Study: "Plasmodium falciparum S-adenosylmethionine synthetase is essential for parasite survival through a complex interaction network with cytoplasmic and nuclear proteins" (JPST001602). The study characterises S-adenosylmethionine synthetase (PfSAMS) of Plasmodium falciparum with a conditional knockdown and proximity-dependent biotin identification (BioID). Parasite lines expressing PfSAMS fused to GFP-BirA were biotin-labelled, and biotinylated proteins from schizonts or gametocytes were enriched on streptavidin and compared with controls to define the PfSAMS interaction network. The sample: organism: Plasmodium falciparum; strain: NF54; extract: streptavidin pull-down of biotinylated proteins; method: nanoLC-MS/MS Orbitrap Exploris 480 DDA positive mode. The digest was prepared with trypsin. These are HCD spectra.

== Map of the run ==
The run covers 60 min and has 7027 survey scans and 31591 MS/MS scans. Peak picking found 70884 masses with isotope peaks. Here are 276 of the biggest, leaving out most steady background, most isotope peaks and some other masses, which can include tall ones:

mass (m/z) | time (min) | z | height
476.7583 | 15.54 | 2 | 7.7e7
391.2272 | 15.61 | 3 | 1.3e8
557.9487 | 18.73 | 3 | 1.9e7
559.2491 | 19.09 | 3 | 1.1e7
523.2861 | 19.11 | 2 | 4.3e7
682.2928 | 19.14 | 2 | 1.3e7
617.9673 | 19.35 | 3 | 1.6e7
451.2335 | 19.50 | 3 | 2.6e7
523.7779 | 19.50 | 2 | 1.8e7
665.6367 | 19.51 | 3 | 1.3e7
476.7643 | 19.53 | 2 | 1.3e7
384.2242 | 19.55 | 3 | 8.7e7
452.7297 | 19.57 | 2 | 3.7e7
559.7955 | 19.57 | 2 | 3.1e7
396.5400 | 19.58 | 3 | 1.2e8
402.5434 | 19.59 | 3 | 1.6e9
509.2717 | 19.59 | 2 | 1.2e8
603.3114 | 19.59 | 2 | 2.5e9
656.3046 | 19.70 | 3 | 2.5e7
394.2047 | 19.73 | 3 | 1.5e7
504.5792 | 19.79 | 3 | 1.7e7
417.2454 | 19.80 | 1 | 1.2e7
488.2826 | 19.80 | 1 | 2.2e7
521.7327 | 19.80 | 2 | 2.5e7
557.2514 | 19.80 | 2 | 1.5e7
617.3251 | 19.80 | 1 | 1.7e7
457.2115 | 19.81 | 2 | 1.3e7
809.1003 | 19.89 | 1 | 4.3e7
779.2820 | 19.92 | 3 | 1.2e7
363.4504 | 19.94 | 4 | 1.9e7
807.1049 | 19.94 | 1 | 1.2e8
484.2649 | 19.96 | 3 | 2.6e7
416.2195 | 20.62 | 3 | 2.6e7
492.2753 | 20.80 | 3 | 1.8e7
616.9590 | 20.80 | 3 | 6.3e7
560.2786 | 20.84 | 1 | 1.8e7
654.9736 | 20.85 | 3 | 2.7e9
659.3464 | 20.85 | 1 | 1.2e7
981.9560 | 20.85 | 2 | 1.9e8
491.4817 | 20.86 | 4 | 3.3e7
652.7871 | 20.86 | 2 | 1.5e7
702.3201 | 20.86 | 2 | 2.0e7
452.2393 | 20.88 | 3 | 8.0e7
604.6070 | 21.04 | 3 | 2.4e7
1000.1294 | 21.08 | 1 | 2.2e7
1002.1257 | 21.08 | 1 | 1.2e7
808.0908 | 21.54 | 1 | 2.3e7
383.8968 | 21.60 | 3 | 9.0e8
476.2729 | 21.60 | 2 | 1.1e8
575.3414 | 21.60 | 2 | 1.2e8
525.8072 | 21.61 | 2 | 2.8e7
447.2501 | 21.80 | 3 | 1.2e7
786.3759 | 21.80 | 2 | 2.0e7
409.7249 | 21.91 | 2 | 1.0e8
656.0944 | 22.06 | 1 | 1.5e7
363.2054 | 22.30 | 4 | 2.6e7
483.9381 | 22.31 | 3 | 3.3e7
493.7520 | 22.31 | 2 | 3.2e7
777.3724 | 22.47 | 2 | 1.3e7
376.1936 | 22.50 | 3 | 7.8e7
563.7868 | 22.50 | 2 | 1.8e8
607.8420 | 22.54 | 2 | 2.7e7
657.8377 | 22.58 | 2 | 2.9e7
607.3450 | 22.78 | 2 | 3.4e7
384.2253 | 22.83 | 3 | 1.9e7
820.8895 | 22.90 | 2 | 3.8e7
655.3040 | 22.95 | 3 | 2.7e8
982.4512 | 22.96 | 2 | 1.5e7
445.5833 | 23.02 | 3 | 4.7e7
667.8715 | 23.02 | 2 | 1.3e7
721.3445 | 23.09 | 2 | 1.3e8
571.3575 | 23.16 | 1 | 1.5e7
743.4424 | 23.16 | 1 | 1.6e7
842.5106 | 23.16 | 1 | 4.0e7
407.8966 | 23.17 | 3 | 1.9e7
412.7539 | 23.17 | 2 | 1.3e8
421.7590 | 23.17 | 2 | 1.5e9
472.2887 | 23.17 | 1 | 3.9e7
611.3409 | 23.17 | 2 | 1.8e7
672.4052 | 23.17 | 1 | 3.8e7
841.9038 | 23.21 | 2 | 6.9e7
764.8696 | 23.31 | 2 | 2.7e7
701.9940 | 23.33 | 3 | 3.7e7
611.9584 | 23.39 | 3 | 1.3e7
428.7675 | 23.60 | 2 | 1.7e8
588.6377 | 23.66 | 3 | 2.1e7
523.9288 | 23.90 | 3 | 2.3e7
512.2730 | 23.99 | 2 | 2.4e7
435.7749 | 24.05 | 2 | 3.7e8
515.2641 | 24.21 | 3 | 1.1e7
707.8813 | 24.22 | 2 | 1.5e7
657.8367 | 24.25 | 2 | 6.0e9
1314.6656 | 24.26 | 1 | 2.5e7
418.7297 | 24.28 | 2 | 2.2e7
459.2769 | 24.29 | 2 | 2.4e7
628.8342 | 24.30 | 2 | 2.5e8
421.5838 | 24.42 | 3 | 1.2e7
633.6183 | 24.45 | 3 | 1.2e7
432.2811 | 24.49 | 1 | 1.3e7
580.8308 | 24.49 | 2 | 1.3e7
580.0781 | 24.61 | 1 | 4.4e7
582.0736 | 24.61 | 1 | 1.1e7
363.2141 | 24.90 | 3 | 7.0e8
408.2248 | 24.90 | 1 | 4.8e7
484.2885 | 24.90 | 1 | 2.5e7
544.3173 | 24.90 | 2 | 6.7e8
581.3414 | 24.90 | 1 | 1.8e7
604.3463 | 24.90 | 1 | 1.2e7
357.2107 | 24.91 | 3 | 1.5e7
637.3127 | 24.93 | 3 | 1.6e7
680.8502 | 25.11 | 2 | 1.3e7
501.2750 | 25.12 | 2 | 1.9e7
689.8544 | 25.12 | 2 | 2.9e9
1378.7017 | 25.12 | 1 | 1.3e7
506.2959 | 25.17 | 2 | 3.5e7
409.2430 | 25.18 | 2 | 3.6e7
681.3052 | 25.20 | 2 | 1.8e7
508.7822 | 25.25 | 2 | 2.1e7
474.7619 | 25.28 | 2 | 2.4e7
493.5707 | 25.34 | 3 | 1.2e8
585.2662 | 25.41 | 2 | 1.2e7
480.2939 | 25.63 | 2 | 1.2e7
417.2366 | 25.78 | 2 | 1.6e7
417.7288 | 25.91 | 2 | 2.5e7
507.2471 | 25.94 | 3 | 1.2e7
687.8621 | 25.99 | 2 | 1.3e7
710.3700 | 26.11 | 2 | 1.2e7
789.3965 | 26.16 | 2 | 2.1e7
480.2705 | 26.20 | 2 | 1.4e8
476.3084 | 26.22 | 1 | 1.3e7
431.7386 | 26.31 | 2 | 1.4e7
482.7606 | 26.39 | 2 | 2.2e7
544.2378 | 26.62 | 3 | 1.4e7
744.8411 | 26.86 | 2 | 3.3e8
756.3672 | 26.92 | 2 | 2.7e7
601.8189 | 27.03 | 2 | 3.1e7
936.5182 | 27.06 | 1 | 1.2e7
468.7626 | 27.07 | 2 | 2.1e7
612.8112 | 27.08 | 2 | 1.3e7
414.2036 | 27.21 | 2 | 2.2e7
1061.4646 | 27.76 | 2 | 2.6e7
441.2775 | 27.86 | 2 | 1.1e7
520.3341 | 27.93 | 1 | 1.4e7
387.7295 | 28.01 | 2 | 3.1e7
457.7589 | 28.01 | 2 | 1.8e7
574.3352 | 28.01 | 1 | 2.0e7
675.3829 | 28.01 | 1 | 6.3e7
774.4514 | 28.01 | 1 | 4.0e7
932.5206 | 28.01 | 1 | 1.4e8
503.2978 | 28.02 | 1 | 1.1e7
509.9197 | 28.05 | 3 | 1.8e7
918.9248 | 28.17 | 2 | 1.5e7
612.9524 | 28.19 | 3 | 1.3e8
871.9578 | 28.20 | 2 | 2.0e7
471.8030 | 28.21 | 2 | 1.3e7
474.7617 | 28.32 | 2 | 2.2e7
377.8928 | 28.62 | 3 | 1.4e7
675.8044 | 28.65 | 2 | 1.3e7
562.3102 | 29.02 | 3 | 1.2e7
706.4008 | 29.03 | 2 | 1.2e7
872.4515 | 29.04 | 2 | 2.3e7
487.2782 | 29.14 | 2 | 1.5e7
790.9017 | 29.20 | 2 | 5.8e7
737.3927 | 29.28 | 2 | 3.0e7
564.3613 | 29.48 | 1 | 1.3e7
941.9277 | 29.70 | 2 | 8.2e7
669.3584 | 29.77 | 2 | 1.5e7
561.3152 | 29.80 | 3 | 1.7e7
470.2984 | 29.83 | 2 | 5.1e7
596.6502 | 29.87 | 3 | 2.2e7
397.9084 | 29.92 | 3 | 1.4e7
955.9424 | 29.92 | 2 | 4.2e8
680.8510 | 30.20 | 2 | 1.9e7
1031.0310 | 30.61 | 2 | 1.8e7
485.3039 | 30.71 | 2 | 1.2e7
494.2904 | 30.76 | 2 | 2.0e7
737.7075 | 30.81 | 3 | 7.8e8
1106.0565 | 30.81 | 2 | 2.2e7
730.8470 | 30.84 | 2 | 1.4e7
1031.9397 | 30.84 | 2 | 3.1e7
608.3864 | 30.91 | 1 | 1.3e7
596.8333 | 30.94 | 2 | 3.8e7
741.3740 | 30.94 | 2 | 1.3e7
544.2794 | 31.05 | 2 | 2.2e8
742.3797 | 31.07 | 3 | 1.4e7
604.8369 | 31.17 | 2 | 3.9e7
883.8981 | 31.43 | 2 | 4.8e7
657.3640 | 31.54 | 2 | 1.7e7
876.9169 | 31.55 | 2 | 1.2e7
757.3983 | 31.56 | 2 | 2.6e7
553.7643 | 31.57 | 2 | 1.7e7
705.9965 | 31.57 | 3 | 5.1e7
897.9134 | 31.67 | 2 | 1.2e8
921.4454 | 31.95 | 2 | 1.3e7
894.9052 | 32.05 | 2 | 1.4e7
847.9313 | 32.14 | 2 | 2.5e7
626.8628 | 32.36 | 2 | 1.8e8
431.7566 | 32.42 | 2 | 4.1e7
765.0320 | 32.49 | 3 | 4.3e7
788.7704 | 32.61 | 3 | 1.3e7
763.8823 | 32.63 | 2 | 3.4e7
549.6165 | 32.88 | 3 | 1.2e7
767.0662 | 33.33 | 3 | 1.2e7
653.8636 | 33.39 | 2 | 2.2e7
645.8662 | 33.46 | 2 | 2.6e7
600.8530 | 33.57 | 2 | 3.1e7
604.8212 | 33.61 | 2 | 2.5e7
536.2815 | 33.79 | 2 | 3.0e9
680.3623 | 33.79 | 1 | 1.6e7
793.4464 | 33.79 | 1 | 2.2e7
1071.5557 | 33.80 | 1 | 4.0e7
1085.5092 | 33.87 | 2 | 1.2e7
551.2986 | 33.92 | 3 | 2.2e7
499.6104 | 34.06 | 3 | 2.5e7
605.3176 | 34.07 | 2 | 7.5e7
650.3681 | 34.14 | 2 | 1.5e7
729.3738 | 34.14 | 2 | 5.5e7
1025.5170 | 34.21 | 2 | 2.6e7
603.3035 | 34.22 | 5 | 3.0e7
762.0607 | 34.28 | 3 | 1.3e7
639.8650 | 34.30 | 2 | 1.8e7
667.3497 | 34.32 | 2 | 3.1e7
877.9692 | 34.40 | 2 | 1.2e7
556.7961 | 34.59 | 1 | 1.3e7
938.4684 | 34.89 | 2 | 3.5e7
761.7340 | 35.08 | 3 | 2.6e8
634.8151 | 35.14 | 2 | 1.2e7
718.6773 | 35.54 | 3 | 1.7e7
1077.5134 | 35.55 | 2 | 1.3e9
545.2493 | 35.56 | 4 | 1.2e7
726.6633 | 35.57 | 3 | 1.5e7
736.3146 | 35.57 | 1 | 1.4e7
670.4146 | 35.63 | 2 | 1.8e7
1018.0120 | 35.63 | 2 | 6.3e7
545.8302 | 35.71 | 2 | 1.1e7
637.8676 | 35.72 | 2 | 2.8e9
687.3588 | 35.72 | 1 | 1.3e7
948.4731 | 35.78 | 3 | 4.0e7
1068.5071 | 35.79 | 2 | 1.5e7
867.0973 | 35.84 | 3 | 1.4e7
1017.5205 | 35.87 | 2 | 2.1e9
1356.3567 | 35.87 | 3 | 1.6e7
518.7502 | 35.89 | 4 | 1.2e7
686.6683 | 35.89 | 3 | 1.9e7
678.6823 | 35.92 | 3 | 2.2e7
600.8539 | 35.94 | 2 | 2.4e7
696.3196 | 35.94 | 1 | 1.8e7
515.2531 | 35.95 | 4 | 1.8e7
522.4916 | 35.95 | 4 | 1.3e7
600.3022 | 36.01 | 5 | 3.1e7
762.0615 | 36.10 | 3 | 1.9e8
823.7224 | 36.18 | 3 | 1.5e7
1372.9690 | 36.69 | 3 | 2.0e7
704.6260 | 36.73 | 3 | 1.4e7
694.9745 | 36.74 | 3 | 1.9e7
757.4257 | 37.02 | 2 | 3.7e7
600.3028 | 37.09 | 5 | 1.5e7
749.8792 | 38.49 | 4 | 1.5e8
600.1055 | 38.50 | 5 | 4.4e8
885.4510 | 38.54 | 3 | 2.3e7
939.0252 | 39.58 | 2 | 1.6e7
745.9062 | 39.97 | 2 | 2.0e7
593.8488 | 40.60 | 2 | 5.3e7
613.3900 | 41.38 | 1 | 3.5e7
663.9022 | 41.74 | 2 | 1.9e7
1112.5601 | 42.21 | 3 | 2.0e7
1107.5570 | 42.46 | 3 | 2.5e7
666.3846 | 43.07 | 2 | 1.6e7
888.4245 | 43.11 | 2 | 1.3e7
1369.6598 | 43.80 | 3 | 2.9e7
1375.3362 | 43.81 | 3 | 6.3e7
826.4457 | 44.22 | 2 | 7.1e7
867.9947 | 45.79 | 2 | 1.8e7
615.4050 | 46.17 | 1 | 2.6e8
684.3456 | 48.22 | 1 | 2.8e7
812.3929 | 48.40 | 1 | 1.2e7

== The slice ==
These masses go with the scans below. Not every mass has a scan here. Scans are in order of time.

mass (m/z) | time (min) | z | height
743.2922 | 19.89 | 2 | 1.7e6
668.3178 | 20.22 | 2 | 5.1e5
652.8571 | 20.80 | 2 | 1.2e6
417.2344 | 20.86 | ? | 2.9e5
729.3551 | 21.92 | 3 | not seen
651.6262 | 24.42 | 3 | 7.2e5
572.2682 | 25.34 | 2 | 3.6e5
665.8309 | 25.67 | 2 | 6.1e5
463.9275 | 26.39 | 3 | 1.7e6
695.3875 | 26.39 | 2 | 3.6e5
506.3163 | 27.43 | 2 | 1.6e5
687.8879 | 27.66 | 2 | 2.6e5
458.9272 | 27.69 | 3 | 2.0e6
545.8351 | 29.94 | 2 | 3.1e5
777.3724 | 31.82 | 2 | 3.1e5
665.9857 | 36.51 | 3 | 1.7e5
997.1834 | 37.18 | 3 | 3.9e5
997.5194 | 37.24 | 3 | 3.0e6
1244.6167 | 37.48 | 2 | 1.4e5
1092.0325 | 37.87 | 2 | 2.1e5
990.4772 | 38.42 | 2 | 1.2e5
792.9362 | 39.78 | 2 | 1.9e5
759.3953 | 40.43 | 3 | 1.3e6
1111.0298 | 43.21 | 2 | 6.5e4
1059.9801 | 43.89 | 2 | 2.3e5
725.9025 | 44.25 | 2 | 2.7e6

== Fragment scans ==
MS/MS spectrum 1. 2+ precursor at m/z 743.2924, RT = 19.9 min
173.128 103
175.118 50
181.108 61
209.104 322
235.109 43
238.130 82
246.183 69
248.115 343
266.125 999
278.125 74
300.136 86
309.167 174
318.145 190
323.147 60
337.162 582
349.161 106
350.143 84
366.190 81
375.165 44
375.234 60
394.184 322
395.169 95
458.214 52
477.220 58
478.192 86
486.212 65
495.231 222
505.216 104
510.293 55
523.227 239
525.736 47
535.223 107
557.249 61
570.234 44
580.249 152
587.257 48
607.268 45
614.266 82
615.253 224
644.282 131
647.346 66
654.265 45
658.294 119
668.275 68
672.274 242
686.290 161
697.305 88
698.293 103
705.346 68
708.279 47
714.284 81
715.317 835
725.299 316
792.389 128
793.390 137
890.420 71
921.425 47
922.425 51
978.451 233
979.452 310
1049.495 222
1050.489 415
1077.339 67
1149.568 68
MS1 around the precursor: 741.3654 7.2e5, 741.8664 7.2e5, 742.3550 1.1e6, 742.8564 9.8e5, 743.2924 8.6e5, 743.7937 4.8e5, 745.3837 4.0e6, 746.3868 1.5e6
Interpretation: C[Pyro-carbamidomethyl]EYC[Carbamidomethyl]NEHTYVK [40%]
Ions assigned:
ion	m/z
y2	246.183
y4	510.293
y5	647.346
y8²⁺	525.736
y9²⁺	607.268
b8	1077.339

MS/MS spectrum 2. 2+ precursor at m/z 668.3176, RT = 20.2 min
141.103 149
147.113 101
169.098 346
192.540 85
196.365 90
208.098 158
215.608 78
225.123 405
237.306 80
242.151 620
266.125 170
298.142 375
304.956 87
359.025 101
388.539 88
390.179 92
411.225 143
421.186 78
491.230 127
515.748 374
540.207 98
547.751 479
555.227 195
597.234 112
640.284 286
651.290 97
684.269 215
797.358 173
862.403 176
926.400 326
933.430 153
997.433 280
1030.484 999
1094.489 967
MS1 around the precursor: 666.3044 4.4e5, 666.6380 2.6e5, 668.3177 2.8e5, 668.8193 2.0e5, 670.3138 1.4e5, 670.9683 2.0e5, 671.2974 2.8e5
Interpretation: LQPAEIETC[Carbamidomethyl]M[Oxidation]K [99%]
Ions assigned:
ion	m/z
y1	147.113
y4	555.227
y5	684.269
y6	797.358
y7	926.400
y8	997.433
y9	1094.489
y9²⁺	547.751
b2	242.151
y4-CH4SO	491.230
y6-H2O²⁺	390.179
y7-CH4SO	862.403
y9-CH4SO	1030.484
y9-CH4SO²⁺	515.748
b2-NH3	225.123
int PA-CO	141.103
int PA	169.098
int PAE	298.142
int PAEI	411.225

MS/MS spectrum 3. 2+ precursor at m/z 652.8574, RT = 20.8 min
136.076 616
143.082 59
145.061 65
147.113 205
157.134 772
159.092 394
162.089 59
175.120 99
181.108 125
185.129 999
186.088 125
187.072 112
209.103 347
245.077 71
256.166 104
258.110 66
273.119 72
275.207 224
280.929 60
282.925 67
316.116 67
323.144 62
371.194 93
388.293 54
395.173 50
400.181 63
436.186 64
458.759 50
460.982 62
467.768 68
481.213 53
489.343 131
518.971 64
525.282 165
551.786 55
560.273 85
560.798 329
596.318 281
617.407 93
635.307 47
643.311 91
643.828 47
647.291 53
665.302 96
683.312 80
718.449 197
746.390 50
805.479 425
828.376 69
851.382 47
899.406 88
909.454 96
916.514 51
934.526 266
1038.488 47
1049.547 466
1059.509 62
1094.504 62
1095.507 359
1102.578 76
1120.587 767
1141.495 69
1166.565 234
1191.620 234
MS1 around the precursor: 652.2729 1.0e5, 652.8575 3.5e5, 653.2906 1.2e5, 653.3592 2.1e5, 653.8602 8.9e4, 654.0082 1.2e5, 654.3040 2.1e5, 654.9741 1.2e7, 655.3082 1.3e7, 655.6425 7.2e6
Interpretation: LAADESTQTIKK [99%]
Ions assigned:
ion	m/z
y1	147.113
y2	275.207
y3	388.293
y4	489.343
y5	617.407
y6	718.449
y7	805.479
y8	934.526
y8²⁺	467.768
y9	1049.547
y9²⁺	525.282
y10	1120.587
y10²⁺	560.798
y11	1191.620
y11²⁺	596.318
b2	185.129
b3	256.166
b4	371.194
y8-H2O	916.514
y8-H2O²⁺	458.759
y10-H2O	1102.578
y10-H2O²⁺	551.786
b9-H2O	899.406
a2	157.134
int AA	143.082
int AD	187.072
int DE	245.077
int AAD	258.110
int ADE	316.116

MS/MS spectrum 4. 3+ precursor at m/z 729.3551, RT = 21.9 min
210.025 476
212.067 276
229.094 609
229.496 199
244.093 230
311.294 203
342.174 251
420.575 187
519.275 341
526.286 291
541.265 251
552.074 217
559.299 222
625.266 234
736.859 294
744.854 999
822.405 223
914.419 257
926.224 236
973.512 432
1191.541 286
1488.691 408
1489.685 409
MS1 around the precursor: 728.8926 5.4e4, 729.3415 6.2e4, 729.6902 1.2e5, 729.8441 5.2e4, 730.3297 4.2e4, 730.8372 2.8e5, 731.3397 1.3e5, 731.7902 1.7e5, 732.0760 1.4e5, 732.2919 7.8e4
Interpretation: NNIENIPSIENKESNNNSR [60%]
Ions assigned:
ion	m/z
y10	1191.541
y13	1488.691
y13²⁺	744.854
b2	229.094
b3	342.174
y16-NH3²⁺	914.419
b2-NH3	212.067
int EN	244.093
int PSIEN	541.265
y13 iso1	1489.685

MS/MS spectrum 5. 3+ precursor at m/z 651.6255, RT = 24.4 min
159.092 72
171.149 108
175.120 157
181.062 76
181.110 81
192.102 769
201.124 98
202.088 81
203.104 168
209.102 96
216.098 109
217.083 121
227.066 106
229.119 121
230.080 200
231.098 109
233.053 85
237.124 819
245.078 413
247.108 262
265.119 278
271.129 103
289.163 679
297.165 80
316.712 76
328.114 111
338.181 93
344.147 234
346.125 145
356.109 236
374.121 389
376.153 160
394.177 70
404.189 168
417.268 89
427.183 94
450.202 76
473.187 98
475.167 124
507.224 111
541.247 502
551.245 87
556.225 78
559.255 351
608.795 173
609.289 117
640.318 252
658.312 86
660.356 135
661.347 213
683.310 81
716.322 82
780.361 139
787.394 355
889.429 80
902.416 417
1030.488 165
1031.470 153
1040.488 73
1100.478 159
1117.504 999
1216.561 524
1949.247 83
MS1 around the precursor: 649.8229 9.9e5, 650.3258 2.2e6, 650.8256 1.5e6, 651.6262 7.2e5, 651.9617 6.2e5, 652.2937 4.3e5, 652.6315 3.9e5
Interpretation: YTEDEVVSQDFVHDNR [99%]
Ions assigned:
ion	m/z
y1	175.120
y2	289.163
y3	404.189
y4	541.247
y4²⁺	271.129
y5	640.318
y6	787.394
y7	902.416
y8	1030.488
y9	1117.504
y9²⁺	559.255
y10	1216.561
y10²⁺	608.795
y13²⁺	780.361
b2	265.119
y8-NH3²⁺	507.224
y9-NH3	1100.478
b2-H2O	247.108
b3-H2O	376.153
a2	237.124
int EV-CO	201.124
int TE-CO	203.104
int SQ	216.098
int ED-CO	217.083
int ED-H2O	227.066
int EV	229.119
int DN	230.080
int TE	231.098
int ED	245.078
int TED-H2O	328.114
int DEV	344.147
int TED	346.125
int EDE-H2O	356.109
int EDE	374.121
int EDEV	473.187
int TEDE	475.167

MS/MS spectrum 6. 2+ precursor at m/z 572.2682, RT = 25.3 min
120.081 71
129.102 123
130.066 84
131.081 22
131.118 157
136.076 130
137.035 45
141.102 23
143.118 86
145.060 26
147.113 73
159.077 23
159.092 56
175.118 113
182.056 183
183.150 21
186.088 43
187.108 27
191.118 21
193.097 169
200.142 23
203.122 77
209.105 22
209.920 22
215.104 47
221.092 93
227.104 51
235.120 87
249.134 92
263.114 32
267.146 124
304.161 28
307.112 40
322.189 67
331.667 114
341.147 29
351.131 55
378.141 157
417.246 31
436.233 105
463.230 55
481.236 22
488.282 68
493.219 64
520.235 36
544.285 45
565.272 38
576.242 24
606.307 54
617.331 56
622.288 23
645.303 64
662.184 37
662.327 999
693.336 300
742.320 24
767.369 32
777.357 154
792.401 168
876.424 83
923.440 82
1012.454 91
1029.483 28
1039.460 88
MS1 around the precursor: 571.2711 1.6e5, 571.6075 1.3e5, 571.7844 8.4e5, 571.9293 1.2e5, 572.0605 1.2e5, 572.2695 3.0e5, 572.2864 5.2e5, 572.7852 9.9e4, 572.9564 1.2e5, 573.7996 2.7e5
Interpretation: GYMVSIC[Carbamidomethyl]TGR [95%]
Ions assigned:
ion	m/z
y1	175.118
y4	493.219
y5	606.307
y6	693.336
y7	792.401
y8	923.440
b2	221.092
a2	193.097
Imm-Y	136.076

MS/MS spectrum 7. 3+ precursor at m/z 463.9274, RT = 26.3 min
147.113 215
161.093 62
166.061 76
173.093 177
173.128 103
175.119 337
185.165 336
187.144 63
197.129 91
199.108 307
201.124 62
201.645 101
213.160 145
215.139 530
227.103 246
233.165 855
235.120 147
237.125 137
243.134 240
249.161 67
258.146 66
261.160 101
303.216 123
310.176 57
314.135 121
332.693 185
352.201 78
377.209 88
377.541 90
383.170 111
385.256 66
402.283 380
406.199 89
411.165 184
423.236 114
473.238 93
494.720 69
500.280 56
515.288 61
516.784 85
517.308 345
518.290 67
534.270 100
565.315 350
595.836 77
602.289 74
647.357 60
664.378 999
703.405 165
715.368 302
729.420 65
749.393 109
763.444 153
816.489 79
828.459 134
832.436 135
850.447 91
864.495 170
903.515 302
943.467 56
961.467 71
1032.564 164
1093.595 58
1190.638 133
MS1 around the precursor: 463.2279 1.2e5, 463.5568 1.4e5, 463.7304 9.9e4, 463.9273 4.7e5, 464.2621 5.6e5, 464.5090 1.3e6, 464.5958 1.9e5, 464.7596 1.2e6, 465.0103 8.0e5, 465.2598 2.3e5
Interpretation: FIPESIGKEIEK [99%]
Ions assigned:
ion	m/z
y1	147.113
y4	518.290
y6	703.405
y6²⁺	352.201
y7	816.489
y8	903.515
y9	1032.564
y9²⁺	516.784
y10²⁺	565.315
y10³⁺	377.209
b2	261.160
y2-H2O	258.146
y4-H2O	500.280
a2	233.165
int PES	314.135
y10³⁺ iso1	377.541
Probably co-isolated: LEATLHPTQTVFDVKR, 4+, precursor 464.51. Ions: y1 175.119, b2 243.134, y2 303.216, y3 402.283, y4 517.308, y5 664.378, y6 763.444, y7 864.495

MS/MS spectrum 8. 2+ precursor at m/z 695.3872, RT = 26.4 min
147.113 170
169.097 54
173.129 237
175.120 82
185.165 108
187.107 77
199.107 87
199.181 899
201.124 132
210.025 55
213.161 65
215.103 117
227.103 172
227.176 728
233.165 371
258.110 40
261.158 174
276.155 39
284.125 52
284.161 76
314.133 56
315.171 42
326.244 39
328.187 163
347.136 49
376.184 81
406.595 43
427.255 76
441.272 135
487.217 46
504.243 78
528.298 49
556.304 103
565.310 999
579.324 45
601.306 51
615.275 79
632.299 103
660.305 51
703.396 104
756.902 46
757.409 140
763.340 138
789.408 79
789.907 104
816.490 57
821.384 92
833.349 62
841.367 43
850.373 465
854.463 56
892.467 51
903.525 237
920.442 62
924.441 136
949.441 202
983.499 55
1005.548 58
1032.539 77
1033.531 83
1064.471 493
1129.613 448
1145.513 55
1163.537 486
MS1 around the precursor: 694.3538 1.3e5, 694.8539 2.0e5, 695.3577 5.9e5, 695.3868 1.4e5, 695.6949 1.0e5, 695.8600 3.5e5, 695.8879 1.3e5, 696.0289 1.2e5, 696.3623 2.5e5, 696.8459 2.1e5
The same neutral mass as scan 7, at another charge and at about the same time. Shared peaks include that scan's b2, y1, y6, y7, y8 and y10²⁺.
Interpretation: FIPESIGKEIEK [99%]
Ions assigned:
ion	m/z
y1	147.113
y2	276.155
y6	703.396
y7	816.490
y8	903.525
y9	1032.539
y10	1129.613
y10²⁺	565.310
b2	261.158
y10-H2O²⁺	556.304
b8-H2O	854.463
a2	233.165
int PES	314.133

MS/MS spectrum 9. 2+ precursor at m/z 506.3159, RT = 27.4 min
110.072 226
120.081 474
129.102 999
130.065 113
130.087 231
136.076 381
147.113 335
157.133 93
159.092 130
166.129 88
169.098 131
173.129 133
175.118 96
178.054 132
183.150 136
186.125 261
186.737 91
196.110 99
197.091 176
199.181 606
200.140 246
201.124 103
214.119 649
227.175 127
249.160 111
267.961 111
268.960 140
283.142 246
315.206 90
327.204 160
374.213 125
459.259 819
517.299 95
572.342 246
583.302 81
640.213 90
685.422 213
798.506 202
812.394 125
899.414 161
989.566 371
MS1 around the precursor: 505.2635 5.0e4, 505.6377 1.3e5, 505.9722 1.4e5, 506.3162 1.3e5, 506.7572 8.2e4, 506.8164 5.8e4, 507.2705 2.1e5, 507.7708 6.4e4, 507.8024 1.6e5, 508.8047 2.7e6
Interpretation: VNIIIPNTK [99%]
Ions assigned:
ion	m/z
y1	147.113
y4	459.259
y5	572.342
y6	685.422
y7	798.506
b2	214.119
b3	327.204
y1-H2O	129.102
y1-NH3	130.087
b2-H2O	196.110
b2-NH3	197.091
a2	186.125

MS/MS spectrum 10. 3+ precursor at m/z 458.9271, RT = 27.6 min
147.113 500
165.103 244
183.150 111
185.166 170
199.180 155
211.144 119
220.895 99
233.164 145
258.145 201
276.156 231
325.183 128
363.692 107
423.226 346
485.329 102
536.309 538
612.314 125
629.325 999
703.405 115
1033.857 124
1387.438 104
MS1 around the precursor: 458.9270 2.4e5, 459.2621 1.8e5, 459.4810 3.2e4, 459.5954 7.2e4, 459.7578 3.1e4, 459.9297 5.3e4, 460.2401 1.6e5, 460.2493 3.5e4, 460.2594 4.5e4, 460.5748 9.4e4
Interpretation: TGIKDNPLIFEK [99%]
Ions assigned:
ion	m/z
y1	147.113
y2	276.156
y3	423.226
y4	536.309
b5²⁺	258.145
b6	629.325
b7²⁺	363.692
int PL-CO	183.150
int PL	211.144

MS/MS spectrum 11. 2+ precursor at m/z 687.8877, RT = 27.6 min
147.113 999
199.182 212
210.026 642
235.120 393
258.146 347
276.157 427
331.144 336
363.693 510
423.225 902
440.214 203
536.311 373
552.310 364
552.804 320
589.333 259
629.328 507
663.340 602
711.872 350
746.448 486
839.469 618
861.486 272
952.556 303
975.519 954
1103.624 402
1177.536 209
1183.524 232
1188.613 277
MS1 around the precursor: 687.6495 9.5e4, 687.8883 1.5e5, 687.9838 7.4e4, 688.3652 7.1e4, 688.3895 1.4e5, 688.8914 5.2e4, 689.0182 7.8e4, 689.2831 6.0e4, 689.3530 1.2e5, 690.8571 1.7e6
The same neutral mass as scan 10, at another charge and at about the same time. The peaks in common include scan 10's b6, b7²⁺, y1, y2, y3 and y4.
Interpretation: TGIKDNPLIFEK [90%] or TGIKNDPLIFEK [5%]
These differ by one swap of neighbours.
Ions assigned, assuming the first:
ion	m/z
y1	147.113
y2	276.157
y3	423.225
y4	536.311
y6	746.448
y8	975.519
y9	1103.624
y9²⁺	552.310
b6	629.328
b7²⁺	363.693
b8	839.469
b9	952.556
y2-H2O	258.146
int DNPL	440.214

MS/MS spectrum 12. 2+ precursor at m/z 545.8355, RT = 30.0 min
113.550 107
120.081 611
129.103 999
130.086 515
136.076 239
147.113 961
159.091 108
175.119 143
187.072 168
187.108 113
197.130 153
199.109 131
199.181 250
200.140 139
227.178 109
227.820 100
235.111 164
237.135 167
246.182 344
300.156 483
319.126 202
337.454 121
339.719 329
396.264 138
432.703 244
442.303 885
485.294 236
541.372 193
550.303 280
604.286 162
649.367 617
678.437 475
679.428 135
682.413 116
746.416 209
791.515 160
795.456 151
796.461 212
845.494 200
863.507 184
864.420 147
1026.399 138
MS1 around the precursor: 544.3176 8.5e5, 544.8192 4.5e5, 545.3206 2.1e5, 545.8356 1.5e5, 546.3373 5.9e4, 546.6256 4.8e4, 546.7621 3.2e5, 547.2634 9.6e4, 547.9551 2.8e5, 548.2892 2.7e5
Interpretation: ADLLHVPVVK [99%]
Ions assigned:
ion	m/z
y1	147.113
y2	246.182
y4	442.303
y5	541.372
y6	678.437
y6²⁺	339.719
y7	791.515
y7²⁺	396.264
b2	187.072
b3	300.156
b5	550.303
b6	649.367
b7	746.416
b8	845.494
y1-H2O	129.103
y1-NH3	130.086
int VP	197.130
int LL-CO	199.181
int LL	227.178
int HV	237.135

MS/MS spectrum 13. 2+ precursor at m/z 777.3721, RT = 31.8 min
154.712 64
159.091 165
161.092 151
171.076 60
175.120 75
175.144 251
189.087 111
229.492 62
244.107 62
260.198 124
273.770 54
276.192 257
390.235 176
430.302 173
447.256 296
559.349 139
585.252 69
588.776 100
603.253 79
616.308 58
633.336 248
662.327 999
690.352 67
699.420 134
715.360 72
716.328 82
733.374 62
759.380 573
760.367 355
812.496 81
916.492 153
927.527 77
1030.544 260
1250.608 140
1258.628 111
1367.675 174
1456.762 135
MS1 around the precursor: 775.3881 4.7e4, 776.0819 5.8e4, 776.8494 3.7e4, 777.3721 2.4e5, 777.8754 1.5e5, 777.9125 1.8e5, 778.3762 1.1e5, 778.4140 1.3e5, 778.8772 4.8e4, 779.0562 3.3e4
Interpretation: TSDGYNDELEGILK [99%]
Ions assigned:
ion	m/z
y2	260.198
y4	430.302
y5	559.349
y8	916.492
y9	1030.544
y11	1250.608
b2	189.087
b2-H2O	171.076
a2	161.092

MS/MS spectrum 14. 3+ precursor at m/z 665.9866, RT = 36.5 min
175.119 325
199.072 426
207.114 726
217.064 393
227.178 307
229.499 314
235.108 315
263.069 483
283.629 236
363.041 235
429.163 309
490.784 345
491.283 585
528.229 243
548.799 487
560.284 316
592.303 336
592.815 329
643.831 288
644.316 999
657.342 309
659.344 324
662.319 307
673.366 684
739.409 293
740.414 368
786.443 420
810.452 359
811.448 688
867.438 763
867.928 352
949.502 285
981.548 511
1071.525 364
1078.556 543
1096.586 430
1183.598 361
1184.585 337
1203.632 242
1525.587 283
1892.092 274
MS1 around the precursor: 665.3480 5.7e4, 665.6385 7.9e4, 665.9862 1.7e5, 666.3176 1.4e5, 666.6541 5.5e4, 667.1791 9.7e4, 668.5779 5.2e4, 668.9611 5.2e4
Interpretation: M[Oxidation]DPDDTVKEYIQEAIGR [90%]
Ions assigned:
ion	m/z
y1	175.119
y6	673.366
y7	786.443
y8	949.502
y9	1078.556
y15²⁺	867.438
b2	263.069
b2-CH4SO	199.072
int PDDT	429.163
int PDDTV	528.229

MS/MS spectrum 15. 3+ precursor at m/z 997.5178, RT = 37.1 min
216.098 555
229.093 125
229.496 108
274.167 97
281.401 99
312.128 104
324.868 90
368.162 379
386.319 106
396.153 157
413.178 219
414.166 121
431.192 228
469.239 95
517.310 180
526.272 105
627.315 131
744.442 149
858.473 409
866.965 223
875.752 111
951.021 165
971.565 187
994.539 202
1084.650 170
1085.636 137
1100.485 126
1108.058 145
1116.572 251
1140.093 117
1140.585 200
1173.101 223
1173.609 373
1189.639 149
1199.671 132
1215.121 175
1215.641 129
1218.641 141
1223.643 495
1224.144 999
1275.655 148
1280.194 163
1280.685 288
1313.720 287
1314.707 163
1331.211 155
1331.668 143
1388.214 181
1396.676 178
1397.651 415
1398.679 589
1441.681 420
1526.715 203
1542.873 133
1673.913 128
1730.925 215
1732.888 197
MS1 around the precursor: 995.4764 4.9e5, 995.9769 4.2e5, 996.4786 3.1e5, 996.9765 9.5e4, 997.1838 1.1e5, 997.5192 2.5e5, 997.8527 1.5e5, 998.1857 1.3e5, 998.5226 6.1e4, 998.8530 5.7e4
Interpretation: TNNTLTIEDSGIGMTKNDLINNLGTIAR at M+1 [99%]
Ions assigned:
ion	m/z
y5	517.310
y7	744.442
y8	858.473
y9	971.565
y10	1084.650
y11	1199.671
y12	1313.720
y14	1542.873
y15	1673.913
y16	1730.925
y18²⁺	951.021
y19²⁺	994.539
y21²⁺	1116.572
y22²⁺	1173.101
y23²⁺	1223.643
y24²⁺	1280.194
b2	216.098
b4	431.192
y21-NH3²⁺	1108.058
y23-NH3²⁺	1215.121
b3-H2O	312.128
b4-H2O	413.178
b4-NH3	414.166
b5-H2O	526.272
b6-H2O	627.315
int NN	229.093
y22²⁺ iso1	1173.609
y23²⁺ iso1	1224.144
y24²⁺ iso1	1280.685

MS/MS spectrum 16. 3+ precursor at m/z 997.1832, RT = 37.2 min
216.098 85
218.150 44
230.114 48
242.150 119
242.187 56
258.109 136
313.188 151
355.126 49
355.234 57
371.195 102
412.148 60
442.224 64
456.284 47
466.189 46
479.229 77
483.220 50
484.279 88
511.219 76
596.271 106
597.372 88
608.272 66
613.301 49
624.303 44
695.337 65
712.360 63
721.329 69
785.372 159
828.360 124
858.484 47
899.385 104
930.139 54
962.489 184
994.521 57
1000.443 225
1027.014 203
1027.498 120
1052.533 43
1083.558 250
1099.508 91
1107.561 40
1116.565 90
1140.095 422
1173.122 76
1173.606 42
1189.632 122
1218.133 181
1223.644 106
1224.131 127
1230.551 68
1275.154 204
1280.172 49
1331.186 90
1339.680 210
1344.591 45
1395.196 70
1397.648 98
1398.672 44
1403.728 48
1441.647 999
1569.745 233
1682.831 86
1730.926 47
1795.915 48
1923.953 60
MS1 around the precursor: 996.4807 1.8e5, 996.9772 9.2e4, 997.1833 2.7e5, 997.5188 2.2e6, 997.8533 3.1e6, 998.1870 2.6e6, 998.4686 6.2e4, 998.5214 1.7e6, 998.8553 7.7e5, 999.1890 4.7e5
Interpretation: TNNTLTIEDSGIGMTKNDLINNLGTIAR [90%]
Ions assigned:
ion	m/z
y8	858.484
y16	1730.926
y19²⁺	994.521
y21²⁺	1116.565
y22²⁺	1173.122
y23²⁺	1223.644
y24²⁺	1280.172
b2	216.098
y21-H2O²⁺	1107.561

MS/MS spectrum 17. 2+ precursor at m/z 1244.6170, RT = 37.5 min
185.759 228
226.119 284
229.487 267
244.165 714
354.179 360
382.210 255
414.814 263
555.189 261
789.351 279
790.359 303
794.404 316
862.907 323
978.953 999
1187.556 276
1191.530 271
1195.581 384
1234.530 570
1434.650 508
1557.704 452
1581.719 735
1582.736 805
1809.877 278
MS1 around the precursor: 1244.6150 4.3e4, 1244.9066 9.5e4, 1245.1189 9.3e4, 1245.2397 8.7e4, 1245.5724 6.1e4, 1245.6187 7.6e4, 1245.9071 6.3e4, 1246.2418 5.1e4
Interpretation: VPQGALNNIFSIC[Carbamidomethyl]YTSGTTGYPK [90%]
Ions assigned:
ion	m/z
y2	244.165
y11	1234.530
y13	1434.650
y14	1581.719
b4	382.210
b8	794.404
y14 iso1	1582.736

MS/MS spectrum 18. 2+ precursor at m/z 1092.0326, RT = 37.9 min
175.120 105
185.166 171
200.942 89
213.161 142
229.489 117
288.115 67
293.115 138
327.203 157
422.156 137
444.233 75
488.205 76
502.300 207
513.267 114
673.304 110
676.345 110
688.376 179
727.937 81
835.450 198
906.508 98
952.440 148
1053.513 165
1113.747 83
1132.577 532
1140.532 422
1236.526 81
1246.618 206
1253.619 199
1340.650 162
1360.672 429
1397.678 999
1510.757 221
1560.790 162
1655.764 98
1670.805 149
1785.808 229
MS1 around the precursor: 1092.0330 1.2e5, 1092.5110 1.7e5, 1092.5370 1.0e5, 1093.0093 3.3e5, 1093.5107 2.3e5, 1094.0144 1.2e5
Interpretation: IVNADC[Carbamidomethyl]IGSLSTFEC[Carbamidomethyl]EVIR [99%]
Ions assigned:
ion	m/z
y1	175.120
y5	676.345
y7	952.440
y8	1053.513
y9	1140.532
y10	1253.619
y11	1340.650
y12	1397.678
y13	1510.757
y14	1670.805
y15	1785.808
b2	213.161
b3	327.203
b5	513.267
b6	673.304
b13-H2O	1360.672
a2	185.166

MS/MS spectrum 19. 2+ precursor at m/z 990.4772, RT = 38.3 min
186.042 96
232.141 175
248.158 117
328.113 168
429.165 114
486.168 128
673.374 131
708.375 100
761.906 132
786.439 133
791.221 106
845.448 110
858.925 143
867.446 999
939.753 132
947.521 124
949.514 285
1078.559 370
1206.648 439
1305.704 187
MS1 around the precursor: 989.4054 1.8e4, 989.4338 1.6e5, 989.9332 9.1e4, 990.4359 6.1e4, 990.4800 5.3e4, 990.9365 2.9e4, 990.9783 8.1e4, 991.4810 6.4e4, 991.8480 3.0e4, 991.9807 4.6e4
Compared with scan 14, the neutral mass is about 16.00 Da lighter. Recurring here: that scan's y6, y7, y8, y9 and y15²⁺.
Interpretation: MDPDDTVKEYIQEAIGR [99%]
Ions assigned:
ion	m/z
y2	232.141
y6	673.374
y7	786.439
y8	949.514
y9	1078.559
y10	1206.648
y11	1305.704
y15²⁺	867.446
y15-NH3²⁺	858.925
int DPD	328.113
int PDDT	429.165

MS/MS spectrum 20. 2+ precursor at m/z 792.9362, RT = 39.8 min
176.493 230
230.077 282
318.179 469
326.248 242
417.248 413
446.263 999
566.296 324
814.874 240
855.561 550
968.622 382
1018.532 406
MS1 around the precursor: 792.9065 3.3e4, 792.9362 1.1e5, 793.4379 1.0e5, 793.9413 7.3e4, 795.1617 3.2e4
Interpretation: DNADSNIVILLVGNK [90%]
Ions assigned:
ion	m/z
y3	318.179
y4	417.248
y8	855.561
b2	230.077

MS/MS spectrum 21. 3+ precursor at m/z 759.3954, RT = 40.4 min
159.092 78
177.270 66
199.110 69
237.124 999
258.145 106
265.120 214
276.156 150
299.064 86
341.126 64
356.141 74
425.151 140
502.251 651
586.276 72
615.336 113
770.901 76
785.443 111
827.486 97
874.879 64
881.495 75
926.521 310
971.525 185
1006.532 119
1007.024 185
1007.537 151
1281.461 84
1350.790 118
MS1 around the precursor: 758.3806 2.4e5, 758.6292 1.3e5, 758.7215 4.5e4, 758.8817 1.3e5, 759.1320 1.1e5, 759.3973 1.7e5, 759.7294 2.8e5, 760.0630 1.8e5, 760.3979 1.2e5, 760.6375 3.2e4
Interpretation: TYC[Carbamidomethyl]PTINVDKLWGLLPEEK [90%]
Ions assigned:
ion	m/z
y2	276.156
y4	502.251
y5	615.336
y7	785.443
y8	971.525
y16²⁺	926.521
y17²⁺	1006.532
b2	265.120
b3	425.151
y2-H2O	258.145
a2	237.124
int PT	199.110
Imm-W	159.092

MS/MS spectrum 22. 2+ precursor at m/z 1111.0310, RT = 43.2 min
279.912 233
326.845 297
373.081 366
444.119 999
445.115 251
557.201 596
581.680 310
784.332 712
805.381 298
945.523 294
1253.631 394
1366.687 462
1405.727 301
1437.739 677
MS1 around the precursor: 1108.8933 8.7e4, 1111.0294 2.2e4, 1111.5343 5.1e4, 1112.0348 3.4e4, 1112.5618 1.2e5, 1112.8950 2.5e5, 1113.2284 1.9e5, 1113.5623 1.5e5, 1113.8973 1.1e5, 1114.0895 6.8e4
Interpretation: C[Carbamidomethyl]N[Ammonia-loss]DALNIALEAVKESDFSNK [40%]
Ions assigned:
ion	m/z
y12	1366.687
y13	1437.739
b3	373.081
b4	444.119
b5	557.201
b7	784.332

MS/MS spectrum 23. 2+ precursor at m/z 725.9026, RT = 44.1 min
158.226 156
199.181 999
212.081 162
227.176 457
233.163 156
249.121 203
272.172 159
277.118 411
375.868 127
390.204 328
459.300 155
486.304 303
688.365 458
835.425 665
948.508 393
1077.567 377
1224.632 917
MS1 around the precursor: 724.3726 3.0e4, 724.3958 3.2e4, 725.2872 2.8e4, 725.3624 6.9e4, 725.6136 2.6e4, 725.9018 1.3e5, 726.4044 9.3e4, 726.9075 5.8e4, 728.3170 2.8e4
Interpretation: IIFELFSDITPR [99%]
Ions assigned:
ion	m/z
y2	272.172
y4	486.304
y6	688.365
y7	835.425
y8	948.508
y9	1077.567
y10	1224.632
b2	227.176
a2	199.181
int FE	277.118
int IFE	390.204

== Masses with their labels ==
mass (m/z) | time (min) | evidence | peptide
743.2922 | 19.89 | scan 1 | C[Pyro-carbamidomethyl]EYC[Carbamidomethyl]NEHTYVK (only a guess)
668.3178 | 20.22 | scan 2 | LQPAEIETC[Carbamidomethyl]M[Oxidation]K
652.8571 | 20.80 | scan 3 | LAADESTQTIKK
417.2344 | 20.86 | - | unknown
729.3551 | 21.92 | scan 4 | NNIENIPSIENKESNNNSR (uncertain)
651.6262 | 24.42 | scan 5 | YTEDEVVSQDFVHDNR
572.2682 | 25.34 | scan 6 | GYMVSIC[Carbamidomethyl]TGR
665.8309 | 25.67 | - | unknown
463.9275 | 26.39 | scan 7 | FIPESIGKEIEK
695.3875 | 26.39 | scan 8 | FIPESIGKEIEK
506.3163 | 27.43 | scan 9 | VNIIIPNTK
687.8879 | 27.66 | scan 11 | TGIKDNPLIFEK
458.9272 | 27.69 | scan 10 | TGIKDNPLIFEK
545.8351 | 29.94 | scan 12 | ADLLHVPVVK
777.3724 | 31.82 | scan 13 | TSDGYNDELEGILK
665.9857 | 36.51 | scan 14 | M[Oxidation]DPDDTVKEYIQEAIGR
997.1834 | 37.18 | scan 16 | TNNTLTIEDSGIGMTKNDLINNLGTIAR
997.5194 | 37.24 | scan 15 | TNNTLTIEDSGIGMTKNDLINNLGTIAR at M+1
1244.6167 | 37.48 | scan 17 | VPQGALNNIFSIC[Carbamidomethyl]YTSGTTGYPK
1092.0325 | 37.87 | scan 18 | IVNADC[Carbamidomethyl]IGSLSTFEC[Carbamidomethyl]EVIR
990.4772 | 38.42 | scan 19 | MDPDDTVKEYIQEAIGR
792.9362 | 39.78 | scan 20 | DNADSNIVILLVGNK
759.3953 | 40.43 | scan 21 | TYC[Carbamidomethyl]PTINVDKLWGLLPEEK
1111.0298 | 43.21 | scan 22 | C[Carbamidomethyl]N[Ammonia-loss]DALNIALEAVKESDFSNK (only a guess)
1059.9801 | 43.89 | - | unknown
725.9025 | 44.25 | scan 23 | IIFELFSDITPR